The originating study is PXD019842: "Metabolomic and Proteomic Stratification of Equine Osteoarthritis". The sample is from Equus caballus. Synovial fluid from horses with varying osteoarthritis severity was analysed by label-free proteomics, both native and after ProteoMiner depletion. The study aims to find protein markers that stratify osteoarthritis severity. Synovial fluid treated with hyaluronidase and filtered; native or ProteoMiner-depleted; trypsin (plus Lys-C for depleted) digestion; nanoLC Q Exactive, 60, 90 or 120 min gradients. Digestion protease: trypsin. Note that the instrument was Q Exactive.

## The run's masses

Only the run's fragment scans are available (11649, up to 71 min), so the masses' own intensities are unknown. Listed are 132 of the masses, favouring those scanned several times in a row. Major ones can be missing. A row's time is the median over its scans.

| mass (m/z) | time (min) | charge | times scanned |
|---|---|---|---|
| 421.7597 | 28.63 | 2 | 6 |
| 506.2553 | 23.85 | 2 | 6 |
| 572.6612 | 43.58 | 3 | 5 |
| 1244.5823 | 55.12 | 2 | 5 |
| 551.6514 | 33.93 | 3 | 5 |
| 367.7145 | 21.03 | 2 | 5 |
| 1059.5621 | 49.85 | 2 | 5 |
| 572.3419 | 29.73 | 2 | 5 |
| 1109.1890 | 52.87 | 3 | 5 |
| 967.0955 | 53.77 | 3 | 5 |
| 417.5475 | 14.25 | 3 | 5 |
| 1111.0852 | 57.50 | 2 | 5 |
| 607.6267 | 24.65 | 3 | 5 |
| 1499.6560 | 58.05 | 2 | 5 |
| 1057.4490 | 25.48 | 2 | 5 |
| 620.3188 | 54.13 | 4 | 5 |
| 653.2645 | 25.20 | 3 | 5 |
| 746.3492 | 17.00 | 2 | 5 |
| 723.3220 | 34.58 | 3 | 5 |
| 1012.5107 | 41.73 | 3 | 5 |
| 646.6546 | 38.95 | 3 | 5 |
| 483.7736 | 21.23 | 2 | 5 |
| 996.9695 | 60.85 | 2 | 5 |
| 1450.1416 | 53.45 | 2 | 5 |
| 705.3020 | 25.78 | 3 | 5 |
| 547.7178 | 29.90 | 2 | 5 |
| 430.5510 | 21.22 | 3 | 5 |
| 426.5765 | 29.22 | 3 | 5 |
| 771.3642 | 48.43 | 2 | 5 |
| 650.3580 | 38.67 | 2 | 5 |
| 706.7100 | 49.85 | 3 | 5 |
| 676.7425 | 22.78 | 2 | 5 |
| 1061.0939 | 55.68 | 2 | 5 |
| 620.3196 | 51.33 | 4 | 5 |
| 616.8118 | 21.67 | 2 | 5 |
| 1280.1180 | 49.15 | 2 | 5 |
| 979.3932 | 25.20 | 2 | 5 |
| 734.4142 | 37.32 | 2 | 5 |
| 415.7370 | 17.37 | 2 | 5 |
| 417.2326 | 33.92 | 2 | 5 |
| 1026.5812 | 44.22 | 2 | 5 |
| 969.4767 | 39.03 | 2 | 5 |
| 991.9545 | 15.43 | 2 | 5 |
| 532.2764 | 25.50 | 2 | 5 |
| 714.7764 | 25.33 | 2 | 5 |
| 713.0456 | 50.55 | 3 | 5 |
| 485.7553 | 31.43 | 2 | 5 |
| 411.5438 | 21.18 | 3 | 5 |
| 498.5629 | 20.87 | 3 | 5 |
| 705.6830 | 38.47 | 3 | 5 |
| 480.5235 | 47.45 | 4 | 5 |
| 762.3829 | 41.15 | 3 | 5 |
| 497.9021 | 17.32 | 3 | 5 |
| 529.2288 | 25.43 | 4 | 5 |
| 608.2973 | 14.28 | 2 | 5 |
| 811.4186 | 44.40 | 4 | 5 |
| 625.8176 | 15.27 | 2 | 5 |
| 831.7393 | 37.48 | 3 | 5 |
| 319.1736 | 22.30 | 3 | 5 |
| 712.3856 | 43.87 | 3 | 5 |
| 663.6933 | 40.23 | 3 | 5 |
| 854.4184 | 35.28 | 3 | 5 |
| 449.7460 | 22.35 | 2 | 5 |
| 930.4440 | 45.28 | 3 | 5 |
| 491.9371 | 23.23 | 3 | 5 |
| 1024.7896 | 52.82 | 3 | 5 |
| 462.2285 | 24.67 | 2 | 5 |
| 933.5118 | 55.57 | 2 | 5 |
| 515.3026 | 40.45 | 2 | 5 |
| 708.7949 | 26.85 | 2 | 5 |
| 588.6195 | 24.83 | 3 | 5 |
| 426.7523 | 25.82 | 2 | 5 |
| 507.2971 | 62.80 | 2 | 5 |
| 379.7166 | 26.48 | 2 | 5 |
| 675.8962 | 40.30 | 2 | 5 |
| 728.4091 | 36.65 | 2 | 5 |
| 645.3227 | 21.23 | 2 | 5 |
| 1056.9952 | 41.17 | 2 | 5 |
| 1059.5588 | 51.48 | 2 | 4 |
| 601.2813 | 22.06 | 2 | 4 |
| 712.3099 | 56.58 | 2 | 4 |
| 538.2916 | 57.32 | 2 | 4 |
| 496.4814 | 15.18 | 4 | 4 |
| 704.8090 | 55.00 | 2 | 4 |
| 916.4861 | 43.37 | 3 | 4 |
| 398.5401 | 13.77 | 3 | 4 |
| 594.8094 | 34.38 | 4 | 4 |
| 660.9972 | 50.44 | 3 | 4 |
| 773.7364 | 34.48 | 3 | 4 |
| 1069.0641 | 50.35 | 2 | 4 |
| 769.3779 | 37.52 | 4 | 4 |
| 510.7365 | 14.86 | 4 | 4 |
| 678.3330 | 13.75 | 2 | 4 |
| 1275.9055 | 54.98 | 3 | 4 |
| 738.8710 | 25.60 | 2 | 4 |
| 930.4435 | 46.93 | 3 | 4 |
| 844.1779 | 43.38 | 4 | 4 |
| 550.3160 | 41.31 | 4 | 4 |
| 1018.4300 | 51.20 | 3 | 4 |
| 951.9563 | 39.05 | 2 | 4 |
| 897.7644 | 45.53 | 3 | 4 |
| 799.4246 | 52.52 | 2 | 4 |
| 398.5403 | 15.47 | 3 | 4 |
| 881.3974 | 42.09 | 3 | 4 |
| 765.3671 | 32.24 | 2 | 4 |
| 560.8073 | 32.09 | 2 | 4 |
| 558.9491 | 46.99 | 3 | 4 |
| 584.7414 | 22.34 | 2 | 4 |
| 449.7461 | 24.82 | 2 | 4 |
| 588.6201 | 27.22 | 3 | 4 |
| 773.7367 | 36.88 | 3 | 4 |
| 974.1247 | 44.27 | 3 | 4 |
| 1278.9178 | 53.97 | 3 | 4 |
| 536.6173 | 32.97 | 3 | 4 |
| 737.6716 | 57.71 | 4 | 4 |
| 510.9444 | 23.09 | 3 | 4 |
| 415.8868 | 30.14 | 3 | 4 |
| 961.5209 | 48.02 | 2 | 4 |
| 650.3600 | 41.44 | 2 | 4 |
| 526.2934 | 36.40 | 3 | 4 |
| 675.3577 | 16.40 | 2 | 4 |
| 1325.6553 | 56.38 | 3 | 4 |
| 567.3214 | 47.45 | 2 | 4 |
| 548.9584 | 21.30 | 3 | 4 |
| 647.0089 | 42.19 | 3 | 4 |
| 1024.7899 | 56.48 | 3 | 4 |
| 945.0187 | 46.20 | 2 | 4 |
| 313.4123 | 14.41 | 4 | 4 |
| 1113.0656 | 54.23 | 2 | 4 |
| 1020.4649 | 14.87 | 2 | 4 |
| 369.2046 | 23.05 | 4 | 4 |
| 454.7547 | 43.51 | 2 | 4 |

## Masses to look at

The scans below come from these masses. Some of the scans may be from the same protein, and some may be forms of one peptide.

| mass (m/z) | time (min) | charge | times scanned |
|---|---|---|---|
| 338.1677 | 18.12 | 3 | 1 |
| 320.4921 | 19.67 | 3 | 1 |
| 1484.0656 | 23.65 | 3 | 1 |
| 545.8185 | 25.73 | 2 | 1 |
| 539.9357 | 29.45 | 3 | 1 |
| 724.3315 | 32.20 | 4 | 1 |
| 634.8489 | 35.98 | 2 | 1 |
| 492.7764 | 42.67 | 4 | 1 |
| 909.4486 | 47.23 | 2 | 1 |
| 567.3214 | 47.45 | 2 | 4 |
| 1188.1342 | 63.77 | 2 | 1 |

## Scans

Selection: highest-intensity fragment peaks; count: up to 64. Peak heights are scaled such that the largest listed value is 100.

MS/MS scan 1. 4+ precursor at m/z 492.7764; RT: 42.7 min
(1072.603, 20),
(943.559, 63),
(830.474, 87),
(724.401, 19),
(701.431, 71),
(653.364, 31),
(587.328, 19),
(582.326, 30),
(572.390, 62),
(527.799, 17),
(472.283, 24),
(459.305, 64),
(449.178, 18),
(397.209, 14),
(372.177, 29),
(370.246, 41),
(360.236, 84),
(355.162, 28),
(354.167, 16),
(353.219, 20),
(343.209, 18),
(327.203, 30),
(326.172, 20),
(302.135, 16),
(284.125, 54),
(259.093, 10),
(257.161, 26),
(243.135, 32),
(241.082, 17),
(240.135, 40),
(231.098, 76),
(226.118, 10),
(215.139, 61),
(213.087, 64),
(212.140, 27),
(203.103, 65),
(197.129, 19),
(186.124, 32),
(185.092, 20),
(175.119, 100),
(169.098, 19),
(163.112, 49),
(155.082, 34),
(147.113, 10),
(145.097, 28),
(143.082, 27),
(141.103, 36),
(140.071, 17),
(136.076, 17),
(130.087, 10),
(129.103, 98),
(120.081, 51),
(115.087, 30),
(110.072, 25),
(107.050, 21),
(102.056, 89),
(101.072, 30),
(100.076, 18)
Proposed peptide: [Carbamidomethyl]-AKLPDAAATELEELVGKR (about even, 50%); alternatively AK[Carbamidomethyl]LPDAAATELEELVGKR (less likely, 25%)
From: Vitamin D-binding protein (GC, F6T0P6), if the peptide is right
Annotated peaks (top candidate):
| m/z | ion |
|---|---|
| 101.072 | a1 |
| 102.056 | immonium E |
| 115.087 | int(AA-CO) |
| 143.082 | int(AA) |
| 175.119 | y1 |
| 185.092 | int(PD-CO) |
| 186.124 | int(GK) |
| 203.103 | int(TE-CO) |
| 213.087 | int(PD) |
| 215.139 | int(EL-CO) |
| 231.098 | int(TE) |
| 240.135 | b2-NH3 |
| 241.082 | int(EE-H2O) |
| 243.135 | int(EL) |
| 257.161 | b2 |
| 259.093 | int(EE) |
| 284.125 | int(PDA) |
| 302.135 | int(ATE) |
| 326.172 | int(LPD) |
| 343.209 | y3-NH3 |
| 353.219 | b3-NH3 |
| 354.167 | int(ELE-H2O) |
| 355.162 | int(PDAA) |
| 360.236 | y3 |
| 370.246 | b3 |
| 372.177 | int(ELE) |
| 397.209 | int(LPDA) |
| 459.305 | y4 |
| 472.283 | y8(2+) |
| 527.799 | y9-H2O(2+) |
| 572.390 | y5 |
| 582.326 | b5 |
| 587.328 | y10(2+) |
| 653.364 | b6 |
| 701.431 | y6 |
| 724.401 | b7 |
| 830.474 | y7 |
| 943.559 | y8 |
| 1072.603 | y9 |

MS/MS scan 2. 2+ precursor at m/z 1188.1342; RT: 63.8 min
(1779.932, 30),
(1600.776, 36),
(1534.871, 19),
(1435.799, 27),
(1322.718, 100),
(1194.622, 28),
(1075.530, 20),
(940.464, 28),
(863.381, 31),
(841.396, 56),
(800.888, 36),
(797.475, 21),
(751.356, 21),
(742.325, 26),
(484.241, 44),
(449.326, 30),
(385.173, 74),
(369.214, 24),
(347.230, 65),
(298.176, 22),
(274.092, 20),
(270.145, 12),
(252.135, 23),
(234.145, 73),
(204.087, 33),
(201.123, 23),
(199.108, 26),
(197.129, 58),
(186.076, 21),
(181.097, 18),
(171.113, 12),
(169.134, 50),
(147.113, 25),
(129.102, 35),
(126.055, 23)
Proposed peptide: VPTADLEDVLPLAEDITTILSK, carrying a sodium ion in place of a proton (+21.982 Da) at an undetermined site (highly likely, 90%)
From: Vitamin D-binding protein (GC, F6T0P6)
Annotated peaks:
| m/z | ion |
|---|---|
| 129.102 | y1-H2O |
| 147.113 | y1 |
| 169.134 | a2 |
| 171.113 | int(PT-CO) |
| 181.097 | int(PT-H2O) |
| 197.129 | b2 |
| 199.108 | int(PT) |
| 201.123 | int(LS) |
| 234.145 | y2 |
| 252.135 | int(PTA-H2O) |
| 270.145 | int(PTA) |
| 298.176 | b3 |
| 347.230 | y3 |
| 369.214 | b4 |
| 385.173 | int(PTAD) |
| 484.241 | b5 |
| 841.396 | b8 |
| 940.464 | b9 |
| 1322.718 | y12 |
| 1435.799 | y13 |
| 1534.871 | y14 |
| 1600.776 | b15 |

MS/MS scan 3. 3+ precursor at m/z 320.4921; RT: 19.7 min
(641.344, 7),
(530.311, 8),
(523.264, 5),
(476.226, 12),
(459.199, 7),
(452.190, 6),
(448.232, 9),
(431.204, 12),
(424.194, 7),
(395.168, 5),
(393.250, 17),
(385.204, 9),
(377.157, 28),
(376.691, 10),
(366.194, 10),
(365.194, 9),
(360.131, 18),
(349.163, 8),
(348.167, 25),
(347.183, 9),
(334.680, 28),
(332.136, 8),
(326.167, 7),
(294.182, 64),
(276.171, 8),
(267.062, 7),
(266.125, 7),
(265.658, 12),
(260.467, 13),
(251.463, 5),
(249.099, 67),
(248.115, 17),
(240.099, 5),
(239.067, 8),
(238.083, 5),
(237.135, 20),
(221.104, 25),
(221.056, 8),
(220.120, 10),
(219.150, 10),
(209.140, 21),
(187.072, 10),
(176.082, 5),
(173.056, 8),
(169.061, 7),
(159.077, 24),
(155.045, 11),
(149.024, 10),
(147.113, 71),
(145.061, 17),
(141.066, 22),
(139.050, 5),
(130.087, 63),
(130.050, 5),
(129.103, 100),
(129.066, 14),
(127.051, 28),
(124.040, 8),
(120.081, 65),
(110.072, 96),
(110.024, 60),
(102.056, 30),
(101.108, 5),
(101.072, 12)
Proposed peptide: DGEQHVFK (almost certain, 99%)
From: Complement factor B (CFB, A0A3Q2IDD2)
Annotated peaks:
| m/z | ion |
|---|---|
| 101.072 | immonium Q |
| 101.108 | immonium K |
| 102.056 | immonium E |
| 110.072 | immonium H |
| 120.081 | immonium F |
| 129.103 | y1-H2O |
| 130.087 | y1-NH3 |
| 145.061 | a2 |
| 147.113 | y1 |
| 155.045 | b2-H2O |
| 173.056 | b2 |
| 265.658 | y4(2+) |
| 276.171 | y2-H2O |
| 294.182 | y2 |
| 365.194 | int(QHV) |
| 377.157 | int(EQH-H2O) |
| 385.204 | y6-H2O(2+) |
| 393.250 | y3 |
| 395.168 | int(EQH) |
| 452.190 | int(GEQH) |
| 530.311 | y4 |
| 641.344 | y5-NH3 |

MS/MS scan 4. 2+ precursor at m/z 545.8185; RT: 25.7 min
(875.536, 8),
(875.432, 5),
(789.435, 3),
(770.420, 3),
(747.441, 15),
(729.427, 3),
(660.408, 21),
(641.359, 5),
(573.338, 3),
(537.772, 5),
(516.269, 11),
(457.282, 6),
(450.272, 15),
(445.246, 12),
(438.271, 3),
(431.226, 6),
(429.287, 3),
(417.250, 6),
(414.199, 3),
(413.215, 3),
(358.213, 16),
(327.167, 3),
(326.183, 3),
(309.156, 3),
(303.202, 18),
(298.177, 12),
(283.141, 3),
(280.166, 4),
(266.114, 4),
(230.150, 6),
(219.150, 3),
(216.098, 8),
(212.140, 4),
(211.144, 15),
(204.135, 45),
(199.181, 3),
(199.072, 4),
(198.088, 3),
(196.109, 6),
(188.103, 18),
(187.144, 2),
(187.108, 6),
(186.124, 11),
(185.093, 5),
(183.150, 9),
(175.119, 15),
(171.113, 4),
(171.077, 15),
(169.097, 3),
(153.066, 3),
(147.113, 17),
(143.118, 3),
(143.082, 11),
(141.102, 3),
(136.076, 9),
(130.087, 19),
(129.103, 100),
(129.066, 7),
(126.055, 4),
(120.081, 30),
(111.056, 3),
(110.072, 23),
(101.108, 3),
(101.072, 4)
Proposed peptide: NTKSPLFVGK (almost certain, 99%)
From: Serpin family A member 1 (SERPINA1, A0A5F5PRE7)
Annotated peaks:
| m/z | ion |
|---|---|
| 101.108 | immonium K |
| 120.081 | immonium F |
| 129.103 | y1-H2O |
| 130.087 | y1-NH3 |
| 147.113 | y1 |
| 183.150 | int(PL-CO) |
| 185.093 | int(SP) |
| 186.124 | y2-H2O |
| 187.108 | y2-NH3 |
| 188.103 | a2 |
| 198.088 | b2-H2O |
| 199.072 | b2-NH3 |
| 204.135 | y2 |
| 211.144 | int(PL) |
| 212.140 | int(TK-H2O) |
| 216.098 | b2 |
| 230.150 | int(TK) |
| 280.166 | int(SPL-H2O) |
| 298.177 | int(SPL) |
| 303.202 | y3 |
| 326.183 | b3-H2O |
| 327.167 | b3-NH3 |
| 358.213 | int(PLF) |
| 413.215 | b4-H2O |
| 414.199 | b4-NH3 |
| 417.250 | int(LFVG) |
| 431.226 | b4 |
| 438.271 | y8(2+) |
| 445.246 | int(SPLF) |
| 450.272 | y4 |
| 457.282 | int(PLFV) |
| 641.359 | b6 |
| 660.408 | y6 |
| 729.427 | y7-H2O |
| 747.441 | y7 |
| 770.420 | b7-H2O |
| 875.536 | y8 |

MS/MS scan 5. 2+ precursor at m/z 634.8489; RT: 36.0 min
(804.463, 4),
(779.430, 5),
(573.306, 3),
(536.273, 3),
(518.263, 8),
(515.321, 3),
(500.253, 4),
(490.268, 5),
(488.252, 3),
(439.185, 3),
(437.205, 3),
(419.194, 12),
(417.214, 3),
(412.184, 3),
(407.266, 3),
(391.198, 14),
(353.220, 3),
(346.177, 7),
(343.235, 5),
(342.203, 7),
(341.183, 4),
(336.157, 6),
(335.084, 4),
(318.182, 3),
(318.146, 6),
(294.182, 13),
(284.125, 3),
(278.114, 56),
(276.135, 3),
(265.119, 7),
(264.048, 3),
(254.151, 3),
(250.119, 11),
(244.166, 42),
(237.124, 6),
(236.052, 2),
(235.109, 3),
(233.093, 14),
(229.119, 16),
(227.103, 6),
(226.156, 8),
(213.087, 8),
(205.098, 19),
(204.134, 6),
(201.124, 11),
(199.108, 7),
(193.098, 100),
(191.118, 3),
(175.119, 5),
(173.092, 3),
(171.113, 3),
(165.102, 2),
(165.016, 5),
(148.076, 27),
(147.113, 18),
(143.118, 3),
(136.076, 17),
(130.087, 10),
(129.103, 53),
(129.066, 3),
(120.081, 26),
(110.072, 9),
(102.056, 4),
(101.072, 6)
Proposed peptide: [Carbamidomethyl]-YGLVTYATVPK (more likely than not, 75%)
From: Complement factor B (CFB, A0A3Q2IDD2), if the peptide is right
Annotated peaks:
| m/z | ion |
|---|---|
| 129.103 | y1-H2O |
| 130.087 | y1-NH3 |
| 136.076 | immonium Y |
| 143.118 | int(GL-CO) |
| 147.113 | y1 |
| 171.113 | int(GL) |
| 173.092 | int(AT) |
| 193.098 | a1 |
| 201.124 | int(VT) |
| 226.156 | y2-H2O |
| 235.109 | int(YA) |
| 237.124 | int(TY-CO) |
| 244.166 | y2 |
| 250.119 | a2 |
| 265.119 | int(TY) |
| 278.114 | b2 |
| 318.146 | int(TYA-H2O) |
| 336.157 | int(TYA) |
| 343.235 | y3 |
| 391.198 | b3 |
| 437.205 | int(TYAT) |
| 490.268 | b4 |
| 515.321 | y5 |
| 573.306 | b5-H2O |
| 779.430 | y7 |

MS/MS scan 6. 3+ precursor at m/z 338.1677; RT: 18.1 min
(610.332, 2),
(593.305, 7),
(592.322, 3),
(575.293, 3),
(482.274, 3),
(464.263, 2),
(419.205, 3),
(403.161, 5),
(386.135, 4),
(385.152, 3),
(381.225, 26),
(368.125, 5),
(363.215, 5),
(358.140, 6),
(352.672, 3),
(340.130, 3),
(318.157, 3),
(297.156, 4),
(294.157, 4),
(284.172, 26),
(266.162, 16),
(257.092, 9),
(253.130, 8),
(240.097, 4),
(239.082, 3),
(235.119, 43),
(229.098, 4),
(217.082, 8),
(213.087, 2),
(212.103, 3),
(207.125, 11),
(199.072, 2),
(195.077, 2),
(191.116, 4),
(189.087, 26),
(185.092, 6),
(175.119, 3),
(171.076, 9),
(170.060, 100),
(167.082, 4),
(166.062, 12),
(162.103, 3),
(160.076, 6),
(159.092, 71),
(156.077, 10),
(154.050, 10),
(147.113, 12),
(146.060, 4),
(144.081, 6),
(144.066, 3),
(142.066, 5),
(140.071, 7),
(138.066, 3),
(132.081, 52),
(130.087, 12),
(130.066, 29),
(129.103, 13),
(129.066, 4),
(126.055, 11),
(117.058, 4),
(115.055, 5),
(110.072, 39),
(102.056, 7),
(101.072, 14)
Proposed peptide: WSEQTPHK (almost certain, 99%)
From: Plasminogen (PLG, A0A9L0SQ87)
Annotated peaks:
| m/z | ion |
|---|---|
| 101.072 | immonium Q |
| 102.056 | immonium E |
| 110.072 | immonium H |
| 129.103 | y1-H2O |
| 130.087 | y1-NH3 |
| 147.113 | y1 |
| 159.092 | immonium W |
| 191.116 | y3(2+) |
| 266.162 | y2-H2O |
| 284.172 | y2 |
| 297.156 | y5-NH3(2+) |
| 363.215 | y3-H2O |
| 381.225 | y3 |
| 385.152 | b3-H2O |
| 403.161 | b3 |
| 464.263 | y4-H2O |
| 482.274 | y4 |
| 592.322 | y5-H2O |
| 593.305 | y5-NH3 |
| 610.332 | y5 |

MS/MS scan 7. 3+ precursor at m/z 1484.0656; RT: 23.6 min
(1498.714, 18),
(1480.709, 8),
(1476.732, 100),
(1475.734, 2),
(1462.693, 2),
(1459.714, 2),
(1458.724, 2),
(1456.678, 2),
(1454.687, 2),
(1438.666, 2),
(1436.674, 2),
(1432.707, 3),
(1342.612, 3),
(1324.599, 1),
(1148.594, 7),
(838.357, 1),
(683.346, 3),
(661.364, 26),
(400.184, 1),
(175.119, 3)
Proposed peptide: DLNLTQDAYKPRLYTSPTWSASITAASQAFSQYGYNTYR picked at isotope +1 (about even, 50%); alternatively MNLLRQQNLFC[Carbamidomethyl]DVSIYINDTEFQGHKVILAAC[Carbamidomethyl]STFM[Oxidation]R picked at isotope +1 (less likely, 10%)
From: Galectin-3-binding protein (LGALS3BP, A0A3Q2I8H8), if the peptide is right
Annotated peaks (top candidate):
| m/z | ion |
|---|---|
| 175.119 | y1 |
| 1476.732 | b27(2+) |

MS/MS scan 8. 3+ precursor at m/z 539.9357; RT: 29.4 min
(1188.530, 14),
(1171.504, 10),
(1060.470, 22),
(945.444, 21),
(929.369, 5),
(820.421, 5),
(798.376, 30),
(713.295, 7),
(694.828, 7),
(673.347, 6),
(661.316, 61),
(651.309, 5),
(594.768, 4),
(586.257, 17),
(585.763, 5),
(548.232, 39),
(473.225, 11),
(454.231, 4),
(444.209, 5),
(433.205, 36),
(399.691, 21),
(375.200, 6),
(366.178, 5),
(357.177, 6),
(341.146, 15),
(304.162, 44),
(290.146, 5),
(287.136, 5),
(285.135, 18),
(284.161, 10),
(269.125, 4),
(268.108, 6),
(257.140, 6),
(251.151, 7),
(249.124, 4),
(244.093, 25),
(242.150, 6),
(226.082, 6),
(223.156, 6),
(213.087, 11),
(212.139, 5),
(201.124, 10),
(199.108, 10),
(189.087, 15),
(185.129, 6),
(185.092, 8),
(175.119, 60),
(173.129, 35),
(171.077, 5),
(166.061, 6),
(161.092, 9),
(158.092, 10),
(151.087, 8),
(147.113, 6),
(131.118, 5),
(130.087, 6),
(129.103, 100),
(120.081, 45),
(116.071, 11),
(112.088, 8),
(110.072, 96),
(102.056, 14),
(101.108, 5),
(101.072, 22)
Proposed peptide: KTSLQDFHLDEER (almost certain, 99%)
From: Serpin family F member 1 (SERPINF1, A0A9L0TIY3)
Annotated peaks:
| m/z | ion |
|---|---|
| 101.072 | immonium Q |
| 101.108 | a1 |
| 102.056 | immonium E |
| 110.072 | immonium H |
| 112.088 | immonium R-NH3 |
| 120.081 | immonium F |
| 158.092 | y1-NH3 |
| 161.092 | int(TS-CO) |
| 171.077 | int(TS-H2O) |
| 173.129 | int(SL-CO) |
| 175.119 | y1 |
| 189.087 | int(TS) |
| 201.124 | int(SL) |
| 212.139 | b2-H2O |
| 223.156 | int(HL-CO) |
| 242.150 | int(LQ) |
| 244.093 | int(QD) |
| 251.151 | int(HL) |
| 257.140 | int(FH-CO) |
| 285.135 | int(FH) |
| 287.136 | y2-NH3 |
| 304.162 | y2 |
| 357.177 | int(LQD) |
| 366.178 | int(HLD) |
| 399.691 | y6(2+) |
| 433.205 | y3 |
| 444.209 | int(SLQD) |
| 473.225 | y7(2+) |
| 548.232 | y4 |
| 585.763 | y9-H2O(2+) |
| 586.257 | y9-NH3(2+) |
| 594.768 | y9(2+) |
| 651.309 | y10(2+) |
| 661.316 | y5 |
| 673.347 | b6 |
| 694.828 | y11(2+) |
| 798.376 | y6 |
| 820.421 | b7 |
| 945.444 | y7 |
| 1060.470 | y8 |
| 1171.504 | y9-NH3 |
| 1188.530 | y9 |

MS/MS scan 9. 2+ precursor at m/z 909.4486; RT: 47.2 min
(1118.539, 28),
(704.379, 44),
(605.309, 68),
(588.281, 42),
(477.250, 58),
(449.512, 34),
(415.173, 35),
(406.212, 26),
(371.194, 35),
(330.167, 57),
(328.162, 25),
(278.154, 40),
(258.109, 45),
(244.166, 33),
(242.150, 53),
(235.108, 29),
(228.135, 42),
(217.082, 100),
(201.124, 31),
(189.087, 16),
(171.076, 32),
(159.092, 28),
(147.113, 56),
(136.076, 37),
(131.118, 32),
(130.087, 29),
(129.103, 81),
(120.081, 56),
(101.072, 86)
Proposed peptide: TDLQEINNWVQAQMK (almost certain, 99%)
From: Serpin family F member 1 (SERPINF1, A0A9L0TIY3)
Annotated peaks:
| m/z | ion |
|---|---|
| 101.072 | immonium Q |
| 129.103 | y1-H2O |
| 130.087 | y1-NH3 |
| 147.113 | y1 |
| 159.092 | immonium W |
| 189.087 | a2 |
| 217.082 | b2 |
| 228.135 | int(IN) |
| 242.150 | int(LQ) |
| 258.109 | int(QE) |
| 278.154 | y2 |
| 328.162 | int(QAQ) |
| 330.167 | b3 |
| 371.194 | int(LQE) |
| 406.212 | y3 |
| 415.173 | int(NNW) |
| 477.250 | y4 |
| 588.281 | y5-NH3 |
| 605.309 | y5 |
| 704.379 | y6 |
| 1118.539 | y9 |

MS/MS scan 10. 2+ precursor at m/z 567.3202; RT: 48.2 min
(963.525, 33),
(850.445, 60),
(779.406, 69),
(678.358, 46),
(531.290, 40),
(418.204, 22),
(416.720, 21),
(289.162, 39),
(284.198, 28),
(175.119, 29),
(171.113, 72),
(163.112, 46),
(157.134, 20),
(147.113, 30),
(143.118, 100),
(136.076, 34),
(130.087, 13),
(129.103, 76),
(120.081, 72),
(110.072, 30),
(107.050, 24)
Proposed peptide: GILATFLENR (almost certain, 99%)
From: Serpin family A member 1 (SERPINA1, A0A5F5PRE7)
Annotated peaks:
| m/z | ion |
|---|---|
| 120.081 | immonium F |
| 143.118 | a2 |
| 171.113 | b2 |
| 175.119 | y1 |
| 284.198 | b3 |
| 289.162 | y2 |
| 416.720 | y7-H2O(2+) |
| 418.204 | y3 |
| 531.290 | y4 |
| 678.358 | y5 |
| 779.406 | y6 |
| 850.445 | y7 |
| 963.525 | y8 |

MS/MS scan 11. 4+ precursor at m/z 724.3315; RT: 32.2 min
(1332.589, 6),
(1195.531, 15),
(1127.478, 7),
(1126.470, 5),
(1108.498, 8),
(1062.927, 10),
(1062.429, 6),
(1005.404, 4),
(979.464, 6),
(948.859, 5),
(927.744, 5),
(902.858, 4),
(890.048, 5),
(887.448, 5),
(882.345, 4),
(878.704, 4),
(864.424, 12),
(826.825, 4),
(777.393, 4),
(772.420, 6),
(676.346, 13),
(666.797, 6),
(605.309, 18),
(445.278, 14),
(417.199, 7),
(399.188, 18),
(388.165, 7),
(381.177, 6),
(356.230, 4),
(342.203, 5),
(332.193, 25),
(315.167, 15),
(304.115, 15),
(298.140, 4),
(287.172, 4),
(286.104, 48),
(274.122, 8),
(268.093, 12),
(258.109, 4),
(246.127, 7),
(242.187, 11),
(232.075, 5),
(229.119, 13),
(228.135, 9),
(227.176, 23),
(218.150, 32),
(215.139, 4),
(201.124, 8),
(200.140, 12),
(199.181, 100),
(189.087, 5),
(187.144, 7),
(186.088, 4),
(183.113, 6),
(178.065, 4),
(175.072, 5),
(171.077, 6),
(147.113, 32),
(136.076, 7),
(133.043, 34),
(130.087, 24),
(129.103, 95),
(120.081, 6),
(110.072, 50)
Proposed peptide: ILDSTLKNLDEC[Carbamidomethyl]C[Carbamidomethyl]HSEDSTAC[Carbamidomethyl]LNAK (almost certain, 99%)
From: Vitamin D-binding protein (GC, F6T0P6)
Annotated peaks:
| m/z | ion |
|---|---|
| 110.072 | immonium H |
| 129.103 | y1-H2O |
| 130.087 | y1-NH3 |
| 133.043 | immonium C(cam) |
| 147.113 | y1 |
| 171.077 | int(ST-H2O) |
| 186.088 | int(NA) |
| 187.144 | int(TL-CO) |
| 189.087 | int(ST) |
| 199.181 | a2 |
| 200.140 | y2-H2O |
| 201.124 | y2-NH3 |
| 215.139 | int(TL) |
| 218.150 | y2 |
| 227.176 | b2 |
| 228.135 | int(NL) |
| 229.119 | int(LD) |
| 232.075 | int(AC[Carbamidomethyl]) |
| 242.187 | int(LK) |
| 246.127 | int(C[Carbamidomethyl]L-CO) |
| 274.122 | int(C[Carbamidomethyl]L) |
| 286.104 | int(DST-H2O) |
| 304.115 | int(DST) |
| 315.167 | y3-NH3 |
| 332.193 | y3 |
| 342.203 | b3 |
| 356.230 | int(LKN) |
| 388.165 | int(C[Carbamidomethyl]LN) |
| 417.199 | int(LDST) |
| 445.278 | y4 |
| 605.309 | y5 |
| 666.797 | y12(2+) |
| 676.346 | y6 |
| 777.393 | y7 |
| 826.825 | y14(2+) |
| 864.424 | y8 |
| 882.345 | y15-H2O(2+) |
| 890.048 | y23(3+) |
| 927.744 | y24(3+) |
| 948.859 | y16(2+) |
| 1005.404 | y17(2+) |
| 1062.429 | y18(2+) |
| 1062.927 | y18(2+) M+1 |
| 1108.498 | y10 |
| 1126.470 | y19(2+) |
| 1195.531 | y11 |
| 1332.589 | y12 |

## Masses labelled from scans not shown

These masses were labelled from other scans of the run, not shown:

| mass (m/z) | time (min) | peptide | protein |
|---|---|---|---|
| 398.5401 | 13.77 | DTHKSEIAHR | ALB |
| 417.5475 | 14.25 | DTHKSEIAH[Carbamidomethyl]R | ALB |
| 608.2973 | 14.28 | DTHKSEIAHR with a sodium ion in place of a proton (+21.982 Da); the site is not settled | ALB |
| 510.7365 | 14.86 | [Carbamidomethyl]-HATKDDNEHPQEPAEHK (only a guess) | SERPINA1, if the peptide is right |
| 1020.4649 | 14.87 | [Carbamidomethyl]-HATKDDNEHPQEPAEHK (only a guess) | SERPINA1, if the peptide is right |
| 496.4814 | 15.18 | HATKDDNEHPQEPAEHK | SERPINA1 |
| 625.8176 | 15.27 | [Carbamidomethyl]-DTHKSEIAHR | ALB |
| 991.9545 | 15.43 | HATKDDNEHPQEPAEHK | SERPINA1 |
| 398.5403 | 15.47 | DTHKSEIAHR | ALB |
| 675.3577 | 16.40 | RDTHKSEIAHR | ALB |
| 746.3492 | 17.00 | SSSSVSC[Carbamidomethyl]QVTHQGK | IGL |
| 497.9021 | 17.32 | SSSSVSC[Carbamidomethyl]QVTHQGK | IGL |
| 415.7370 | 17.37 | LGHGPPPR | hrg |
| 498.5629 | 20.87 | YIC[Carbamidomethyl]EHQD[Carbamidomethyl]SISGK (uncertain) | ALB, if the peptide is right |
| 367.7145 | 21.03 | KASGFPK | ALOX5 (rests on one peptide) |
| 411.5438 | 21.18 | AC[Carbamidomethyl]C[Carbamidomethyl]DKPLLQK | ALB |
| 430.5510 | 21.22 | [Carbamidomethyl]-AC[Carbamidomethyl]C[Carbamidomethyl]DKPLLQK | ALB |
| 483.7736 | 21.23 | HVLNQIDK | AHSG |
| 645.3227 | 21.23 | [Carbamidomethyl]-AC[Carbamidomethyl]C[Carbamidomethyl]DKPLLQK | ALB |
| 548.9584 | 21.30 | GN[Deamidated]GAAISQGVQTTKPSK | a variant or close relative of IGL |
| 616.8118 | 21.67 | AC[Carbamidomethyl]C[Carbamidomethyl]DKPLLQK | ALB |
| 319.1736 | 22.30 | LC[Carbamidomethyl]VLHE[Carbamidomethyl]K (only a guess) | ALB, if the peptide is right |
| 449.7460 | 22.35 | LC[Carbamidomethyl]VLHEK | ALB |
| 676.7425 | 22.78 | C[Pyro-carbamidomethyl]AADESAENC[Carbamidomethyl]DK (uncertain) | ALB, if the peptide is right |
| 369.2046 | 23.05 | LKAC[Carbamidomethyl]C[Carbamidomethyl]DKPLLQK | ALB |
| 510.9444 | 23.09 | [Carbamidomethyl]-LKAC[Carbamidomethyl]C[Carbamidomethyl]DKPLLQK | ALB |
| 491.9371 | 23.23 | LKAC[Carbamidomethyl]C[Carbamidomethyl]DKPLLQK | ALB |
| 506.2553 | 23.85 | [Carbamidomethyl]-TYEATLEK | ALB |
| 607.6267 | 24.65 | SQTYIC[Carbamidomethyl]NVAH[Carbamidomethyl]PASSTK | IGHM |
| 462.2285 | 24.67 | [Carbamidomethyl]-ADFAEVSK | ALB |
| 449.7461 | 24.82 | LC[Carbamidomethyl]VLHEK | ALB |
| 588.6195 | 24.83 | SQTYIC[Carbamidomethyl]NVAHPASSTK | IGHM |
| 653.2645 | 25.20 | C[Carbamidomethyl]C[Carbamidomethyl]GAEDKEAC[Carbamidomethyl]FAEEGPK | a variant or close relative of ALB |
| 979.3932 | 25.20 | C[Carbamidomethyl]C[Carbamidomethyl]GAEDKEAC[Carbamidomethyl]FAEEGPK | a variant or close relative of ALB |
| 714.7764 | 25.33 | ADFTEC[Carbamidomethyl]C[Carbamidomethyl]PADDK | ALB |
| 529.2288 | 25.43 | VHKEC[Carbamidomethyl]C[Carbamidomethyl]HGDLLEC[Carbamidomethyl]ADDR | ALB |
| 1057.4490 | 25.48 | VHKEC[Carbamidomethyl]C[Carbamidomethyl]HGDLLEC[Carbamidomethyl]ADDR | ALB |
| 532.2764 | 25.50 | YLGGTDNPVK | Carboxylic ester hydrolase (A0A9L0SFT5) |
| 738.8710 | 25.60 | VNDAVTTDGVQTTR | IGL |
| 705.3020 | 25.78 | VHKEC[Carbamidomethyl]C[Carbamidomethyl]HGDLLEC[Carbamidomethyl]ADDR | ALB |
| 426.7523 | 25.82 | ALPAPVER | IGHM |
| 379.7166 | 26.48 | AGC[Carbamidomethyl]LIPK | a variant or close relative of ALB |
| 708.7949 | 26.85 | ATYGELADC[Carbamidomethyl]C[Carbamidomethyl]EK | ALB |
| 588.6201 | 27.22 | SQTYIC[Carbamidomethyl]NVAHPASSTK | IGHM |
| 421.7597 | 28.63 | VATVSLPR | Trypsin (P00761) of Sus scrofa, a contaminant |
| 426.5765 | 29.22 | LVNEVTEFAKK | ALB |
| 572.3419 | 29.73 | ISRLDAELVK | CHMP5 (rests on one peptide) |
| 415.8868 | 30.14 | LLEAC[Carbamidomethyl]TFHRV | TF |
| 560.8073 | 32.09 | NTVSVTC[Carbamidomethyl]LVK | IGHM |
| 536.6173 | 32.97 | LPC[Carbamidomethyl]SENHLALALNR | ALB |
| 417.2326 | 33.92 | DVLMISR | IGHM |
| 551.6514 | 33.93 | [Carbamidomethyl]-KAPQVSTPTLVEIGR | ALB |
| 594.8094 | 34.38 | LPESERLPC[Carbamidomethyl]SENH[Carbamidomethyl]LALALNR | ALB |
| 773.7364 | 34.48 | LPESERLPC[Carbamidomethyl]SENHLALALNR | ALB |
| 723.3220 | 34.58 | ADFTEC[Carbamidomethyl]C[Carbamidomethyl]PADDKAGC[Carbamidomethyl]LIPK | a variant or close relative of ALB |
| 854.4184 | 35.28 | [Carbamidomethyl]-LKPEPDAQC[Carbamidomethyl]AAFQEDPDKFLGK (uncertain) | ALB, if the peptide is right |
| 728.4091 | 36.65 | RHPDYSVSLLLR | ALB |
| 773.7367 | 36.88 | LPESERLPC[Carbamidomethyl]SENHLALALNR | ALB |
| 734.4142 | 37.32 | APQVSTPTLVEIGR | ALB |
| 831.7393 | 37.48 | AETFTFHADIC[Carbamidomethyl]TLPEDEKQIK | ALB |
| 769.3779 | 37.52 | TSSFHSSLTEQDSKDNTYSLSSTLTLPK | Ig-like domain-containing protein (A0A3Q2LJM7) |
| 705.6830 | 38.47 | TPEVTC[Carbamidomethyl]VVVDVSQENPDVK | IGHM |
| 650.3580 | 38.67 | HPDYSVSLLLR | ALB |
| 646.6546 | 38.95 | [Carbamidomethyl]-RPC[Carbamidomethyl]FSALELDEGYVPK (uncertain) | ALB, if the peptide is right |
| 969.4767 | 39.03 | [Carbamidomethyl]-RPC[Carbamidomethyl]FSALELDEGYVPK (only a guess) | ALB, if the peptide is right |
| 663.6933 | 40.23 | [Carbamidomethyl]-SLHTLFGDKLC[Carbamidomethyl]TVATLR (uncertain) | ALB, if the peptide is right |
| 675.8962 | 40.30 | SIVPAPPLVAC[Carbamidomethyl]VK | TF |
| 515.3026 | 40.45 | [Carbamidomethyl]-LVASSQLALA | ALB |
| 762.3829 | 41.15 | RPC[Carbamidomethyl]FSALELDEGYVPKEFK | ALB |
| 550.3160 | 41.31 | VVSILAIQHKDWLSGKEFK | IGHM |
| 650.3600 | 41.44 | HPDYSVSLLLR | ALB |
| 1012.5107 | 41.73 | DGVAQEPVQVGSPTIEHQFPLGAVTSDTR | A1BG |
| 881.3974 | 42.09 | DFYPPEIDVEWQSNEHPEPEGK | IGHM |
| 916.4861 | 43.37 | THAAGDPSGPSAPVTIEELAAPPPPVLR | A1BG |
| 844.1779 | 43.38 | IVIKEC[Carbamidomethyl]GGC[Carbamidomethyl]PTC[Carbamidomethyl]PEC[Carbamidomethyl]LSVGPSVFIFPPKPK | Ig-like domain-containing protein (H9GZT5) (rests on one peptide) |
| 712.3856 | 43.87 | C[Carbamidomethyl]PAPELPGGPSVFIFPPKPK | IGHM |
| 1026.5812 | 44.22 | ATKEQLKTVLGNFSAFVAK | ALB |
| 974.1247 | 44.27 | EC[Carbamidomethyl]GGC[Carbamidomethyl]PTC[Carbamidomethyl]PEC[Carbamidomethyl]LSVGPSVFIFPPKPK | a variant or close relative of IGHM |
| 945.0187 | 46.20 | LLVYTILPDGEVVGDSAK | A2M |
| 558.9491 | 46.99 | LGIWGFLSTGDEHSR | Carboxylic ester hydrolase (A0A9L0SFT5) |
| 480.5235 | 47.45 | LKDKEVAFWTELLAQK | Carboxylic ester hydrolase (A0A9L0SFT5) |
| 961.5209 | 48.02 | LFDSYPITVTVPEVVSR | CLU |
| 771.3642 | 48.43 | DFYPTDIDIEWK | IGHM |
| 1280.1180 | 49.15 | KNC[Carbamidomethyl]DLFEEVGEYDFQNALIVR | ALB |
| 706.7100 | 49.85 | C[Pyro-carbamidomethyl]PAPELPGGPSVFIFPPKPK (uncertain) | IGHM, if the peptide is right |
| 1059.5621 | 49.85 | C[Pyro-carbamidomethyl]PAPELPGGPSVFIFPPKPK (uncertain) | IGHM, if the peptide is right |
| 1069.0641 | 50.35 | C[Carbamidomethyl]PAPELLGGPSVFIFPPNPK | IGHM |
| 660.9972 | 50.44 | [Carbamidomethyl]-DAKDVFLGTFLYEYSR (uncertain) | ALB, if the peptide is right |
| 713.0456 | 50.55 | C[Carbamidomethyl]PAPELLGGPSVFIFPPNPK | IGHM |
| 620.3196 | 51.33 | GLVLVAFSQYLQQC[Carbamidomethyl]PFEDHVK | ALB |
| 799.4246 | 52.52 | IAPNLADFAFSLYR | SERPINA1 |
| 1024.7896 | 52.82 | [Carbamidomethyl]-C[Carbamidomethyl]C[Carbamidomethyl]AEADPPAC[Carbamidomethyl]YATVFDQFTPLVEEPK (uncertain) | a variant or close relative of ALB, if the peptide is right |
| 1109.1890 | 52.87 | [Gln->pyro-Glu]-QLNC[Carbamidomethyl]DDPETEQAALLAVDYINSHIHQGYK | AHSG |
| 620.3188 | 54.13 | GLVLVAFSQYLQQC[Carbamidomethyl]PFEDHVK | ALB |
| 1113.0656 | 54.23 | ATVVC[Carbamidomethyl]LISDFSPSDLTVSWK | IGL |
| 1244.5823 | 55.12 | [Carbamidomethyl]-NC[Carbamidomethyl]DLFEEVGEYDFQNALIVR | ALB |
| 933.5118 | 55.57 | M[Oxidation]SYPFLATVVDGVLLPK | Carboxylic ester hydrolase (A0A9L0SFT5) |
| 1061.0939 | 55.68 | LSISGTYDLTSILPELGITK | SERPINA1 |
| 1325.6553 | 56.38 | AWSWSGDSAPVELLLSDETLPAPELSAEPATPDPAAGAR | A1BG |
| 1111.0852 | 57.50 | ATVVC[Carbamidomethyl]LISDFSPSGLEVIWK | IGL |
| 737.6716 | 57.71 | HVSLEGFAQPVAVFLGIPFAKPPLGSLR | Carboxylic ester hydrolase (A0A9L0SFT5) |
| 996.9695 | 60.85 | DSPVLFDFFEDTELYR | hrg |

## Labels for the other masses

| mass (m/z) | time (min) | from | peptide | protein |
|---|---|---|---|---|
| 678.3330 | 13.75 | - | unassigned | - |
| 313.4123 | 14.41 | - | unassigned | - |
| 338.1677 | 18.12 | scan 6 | WSEQTPHK | PLG |
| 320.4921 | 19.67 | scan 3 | DGEQHVFK | CFB |
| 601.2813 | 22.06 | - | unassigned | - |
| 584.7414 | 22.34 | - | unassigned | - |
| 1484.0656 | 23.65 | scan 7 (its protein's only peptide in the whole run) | DLNLTQDAYKPRLYTSPTWSASITAASQAFSQYGYNTYR picked at isotope +1 (uncertain) | LGALS3BP, if the peptide is right (rests on one peptide) |
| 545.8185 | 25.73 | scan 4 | NTKSPLFVGK | SERPINA1 |
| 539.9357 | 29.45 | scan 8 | KTSLQDFHLDEER | SERPINF1 |
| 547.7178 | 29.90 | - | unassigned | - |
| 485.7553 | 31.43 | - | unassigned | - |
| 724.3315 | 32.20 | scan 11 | ILDSTLKNLDEC[Carbamidomethyl]C[Carbamidomethyl]HSEDSTAC[Carbamidomethyl]LNAK | Vitamin D-binding protein (F6T0P6) |
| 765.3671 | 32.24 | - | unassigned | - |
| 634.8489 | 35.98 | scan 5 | [Carbamidomethyl]-YGLVTYATVPK (uncertain) | CFB, if the peptide is right |
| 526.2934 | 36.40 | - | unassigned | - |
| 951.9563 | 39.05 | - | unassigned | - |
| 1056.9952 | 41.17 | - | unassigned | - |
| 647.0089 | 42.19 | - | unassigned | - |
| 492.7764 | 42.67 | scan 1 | [Carbamidomethyl]-AKLPDAAATELEELVGKR (only a guess) | Vitamin D-binding protein (F6T0P6), if the peptide is right |
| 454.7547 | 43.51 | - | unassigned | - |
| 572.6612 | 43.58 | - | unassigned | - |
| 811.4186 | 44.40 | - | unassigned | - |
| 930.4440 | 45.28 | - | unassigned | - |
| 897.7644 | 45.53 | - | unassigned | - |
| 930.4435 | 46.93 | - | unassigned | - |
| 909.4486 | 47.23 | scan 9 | TDLQEINNWVQAQMK | SERPINF1 |
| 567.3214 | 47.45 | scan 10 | GILATFLENR | SERPINA1 |
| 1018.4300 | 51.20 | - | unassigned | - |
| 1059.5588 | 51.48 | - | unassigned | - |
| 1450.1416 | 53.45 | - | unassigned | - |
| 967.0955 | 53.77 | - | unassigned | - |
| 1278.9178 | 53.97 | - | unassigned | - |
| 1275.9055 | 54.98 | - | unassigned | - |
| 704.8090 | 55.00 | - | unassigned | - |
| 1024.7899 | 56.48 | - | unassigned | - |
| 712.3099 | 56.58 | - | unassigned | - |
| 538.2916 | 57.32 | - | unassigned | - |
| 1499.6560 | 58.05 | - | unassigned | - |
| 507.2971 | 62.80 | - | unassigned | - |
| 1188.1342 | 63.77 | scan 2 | VPTADLEDVLPLAEDITTILSK with a sodium ion in place of a proton (+21.982 Da) (unlocalised) | Vitamin D-binding protein (F6T0P6) |

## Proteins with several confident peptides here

- Scans 2 and 11: 2 peptides of Vitamin D-binding protein (GC, F6T0P6). These scans cover residues 257-278 and 378-402 of its 488 residues. Scan 1 may belong here too.
- Scans 4 and 10: 2 peptides of Serpin family A member 1 (SERPINA1, A0A5F5PRE7). These scans cover residues 297-306 and 446-455 of its 462 residues.
- Scans 8 and 9: 2 peptides of Serpin family F member 1 (SERPINF1, A0A9L0TIY3). These scans cover residues 184-198 and 234-246 of its 426 residues.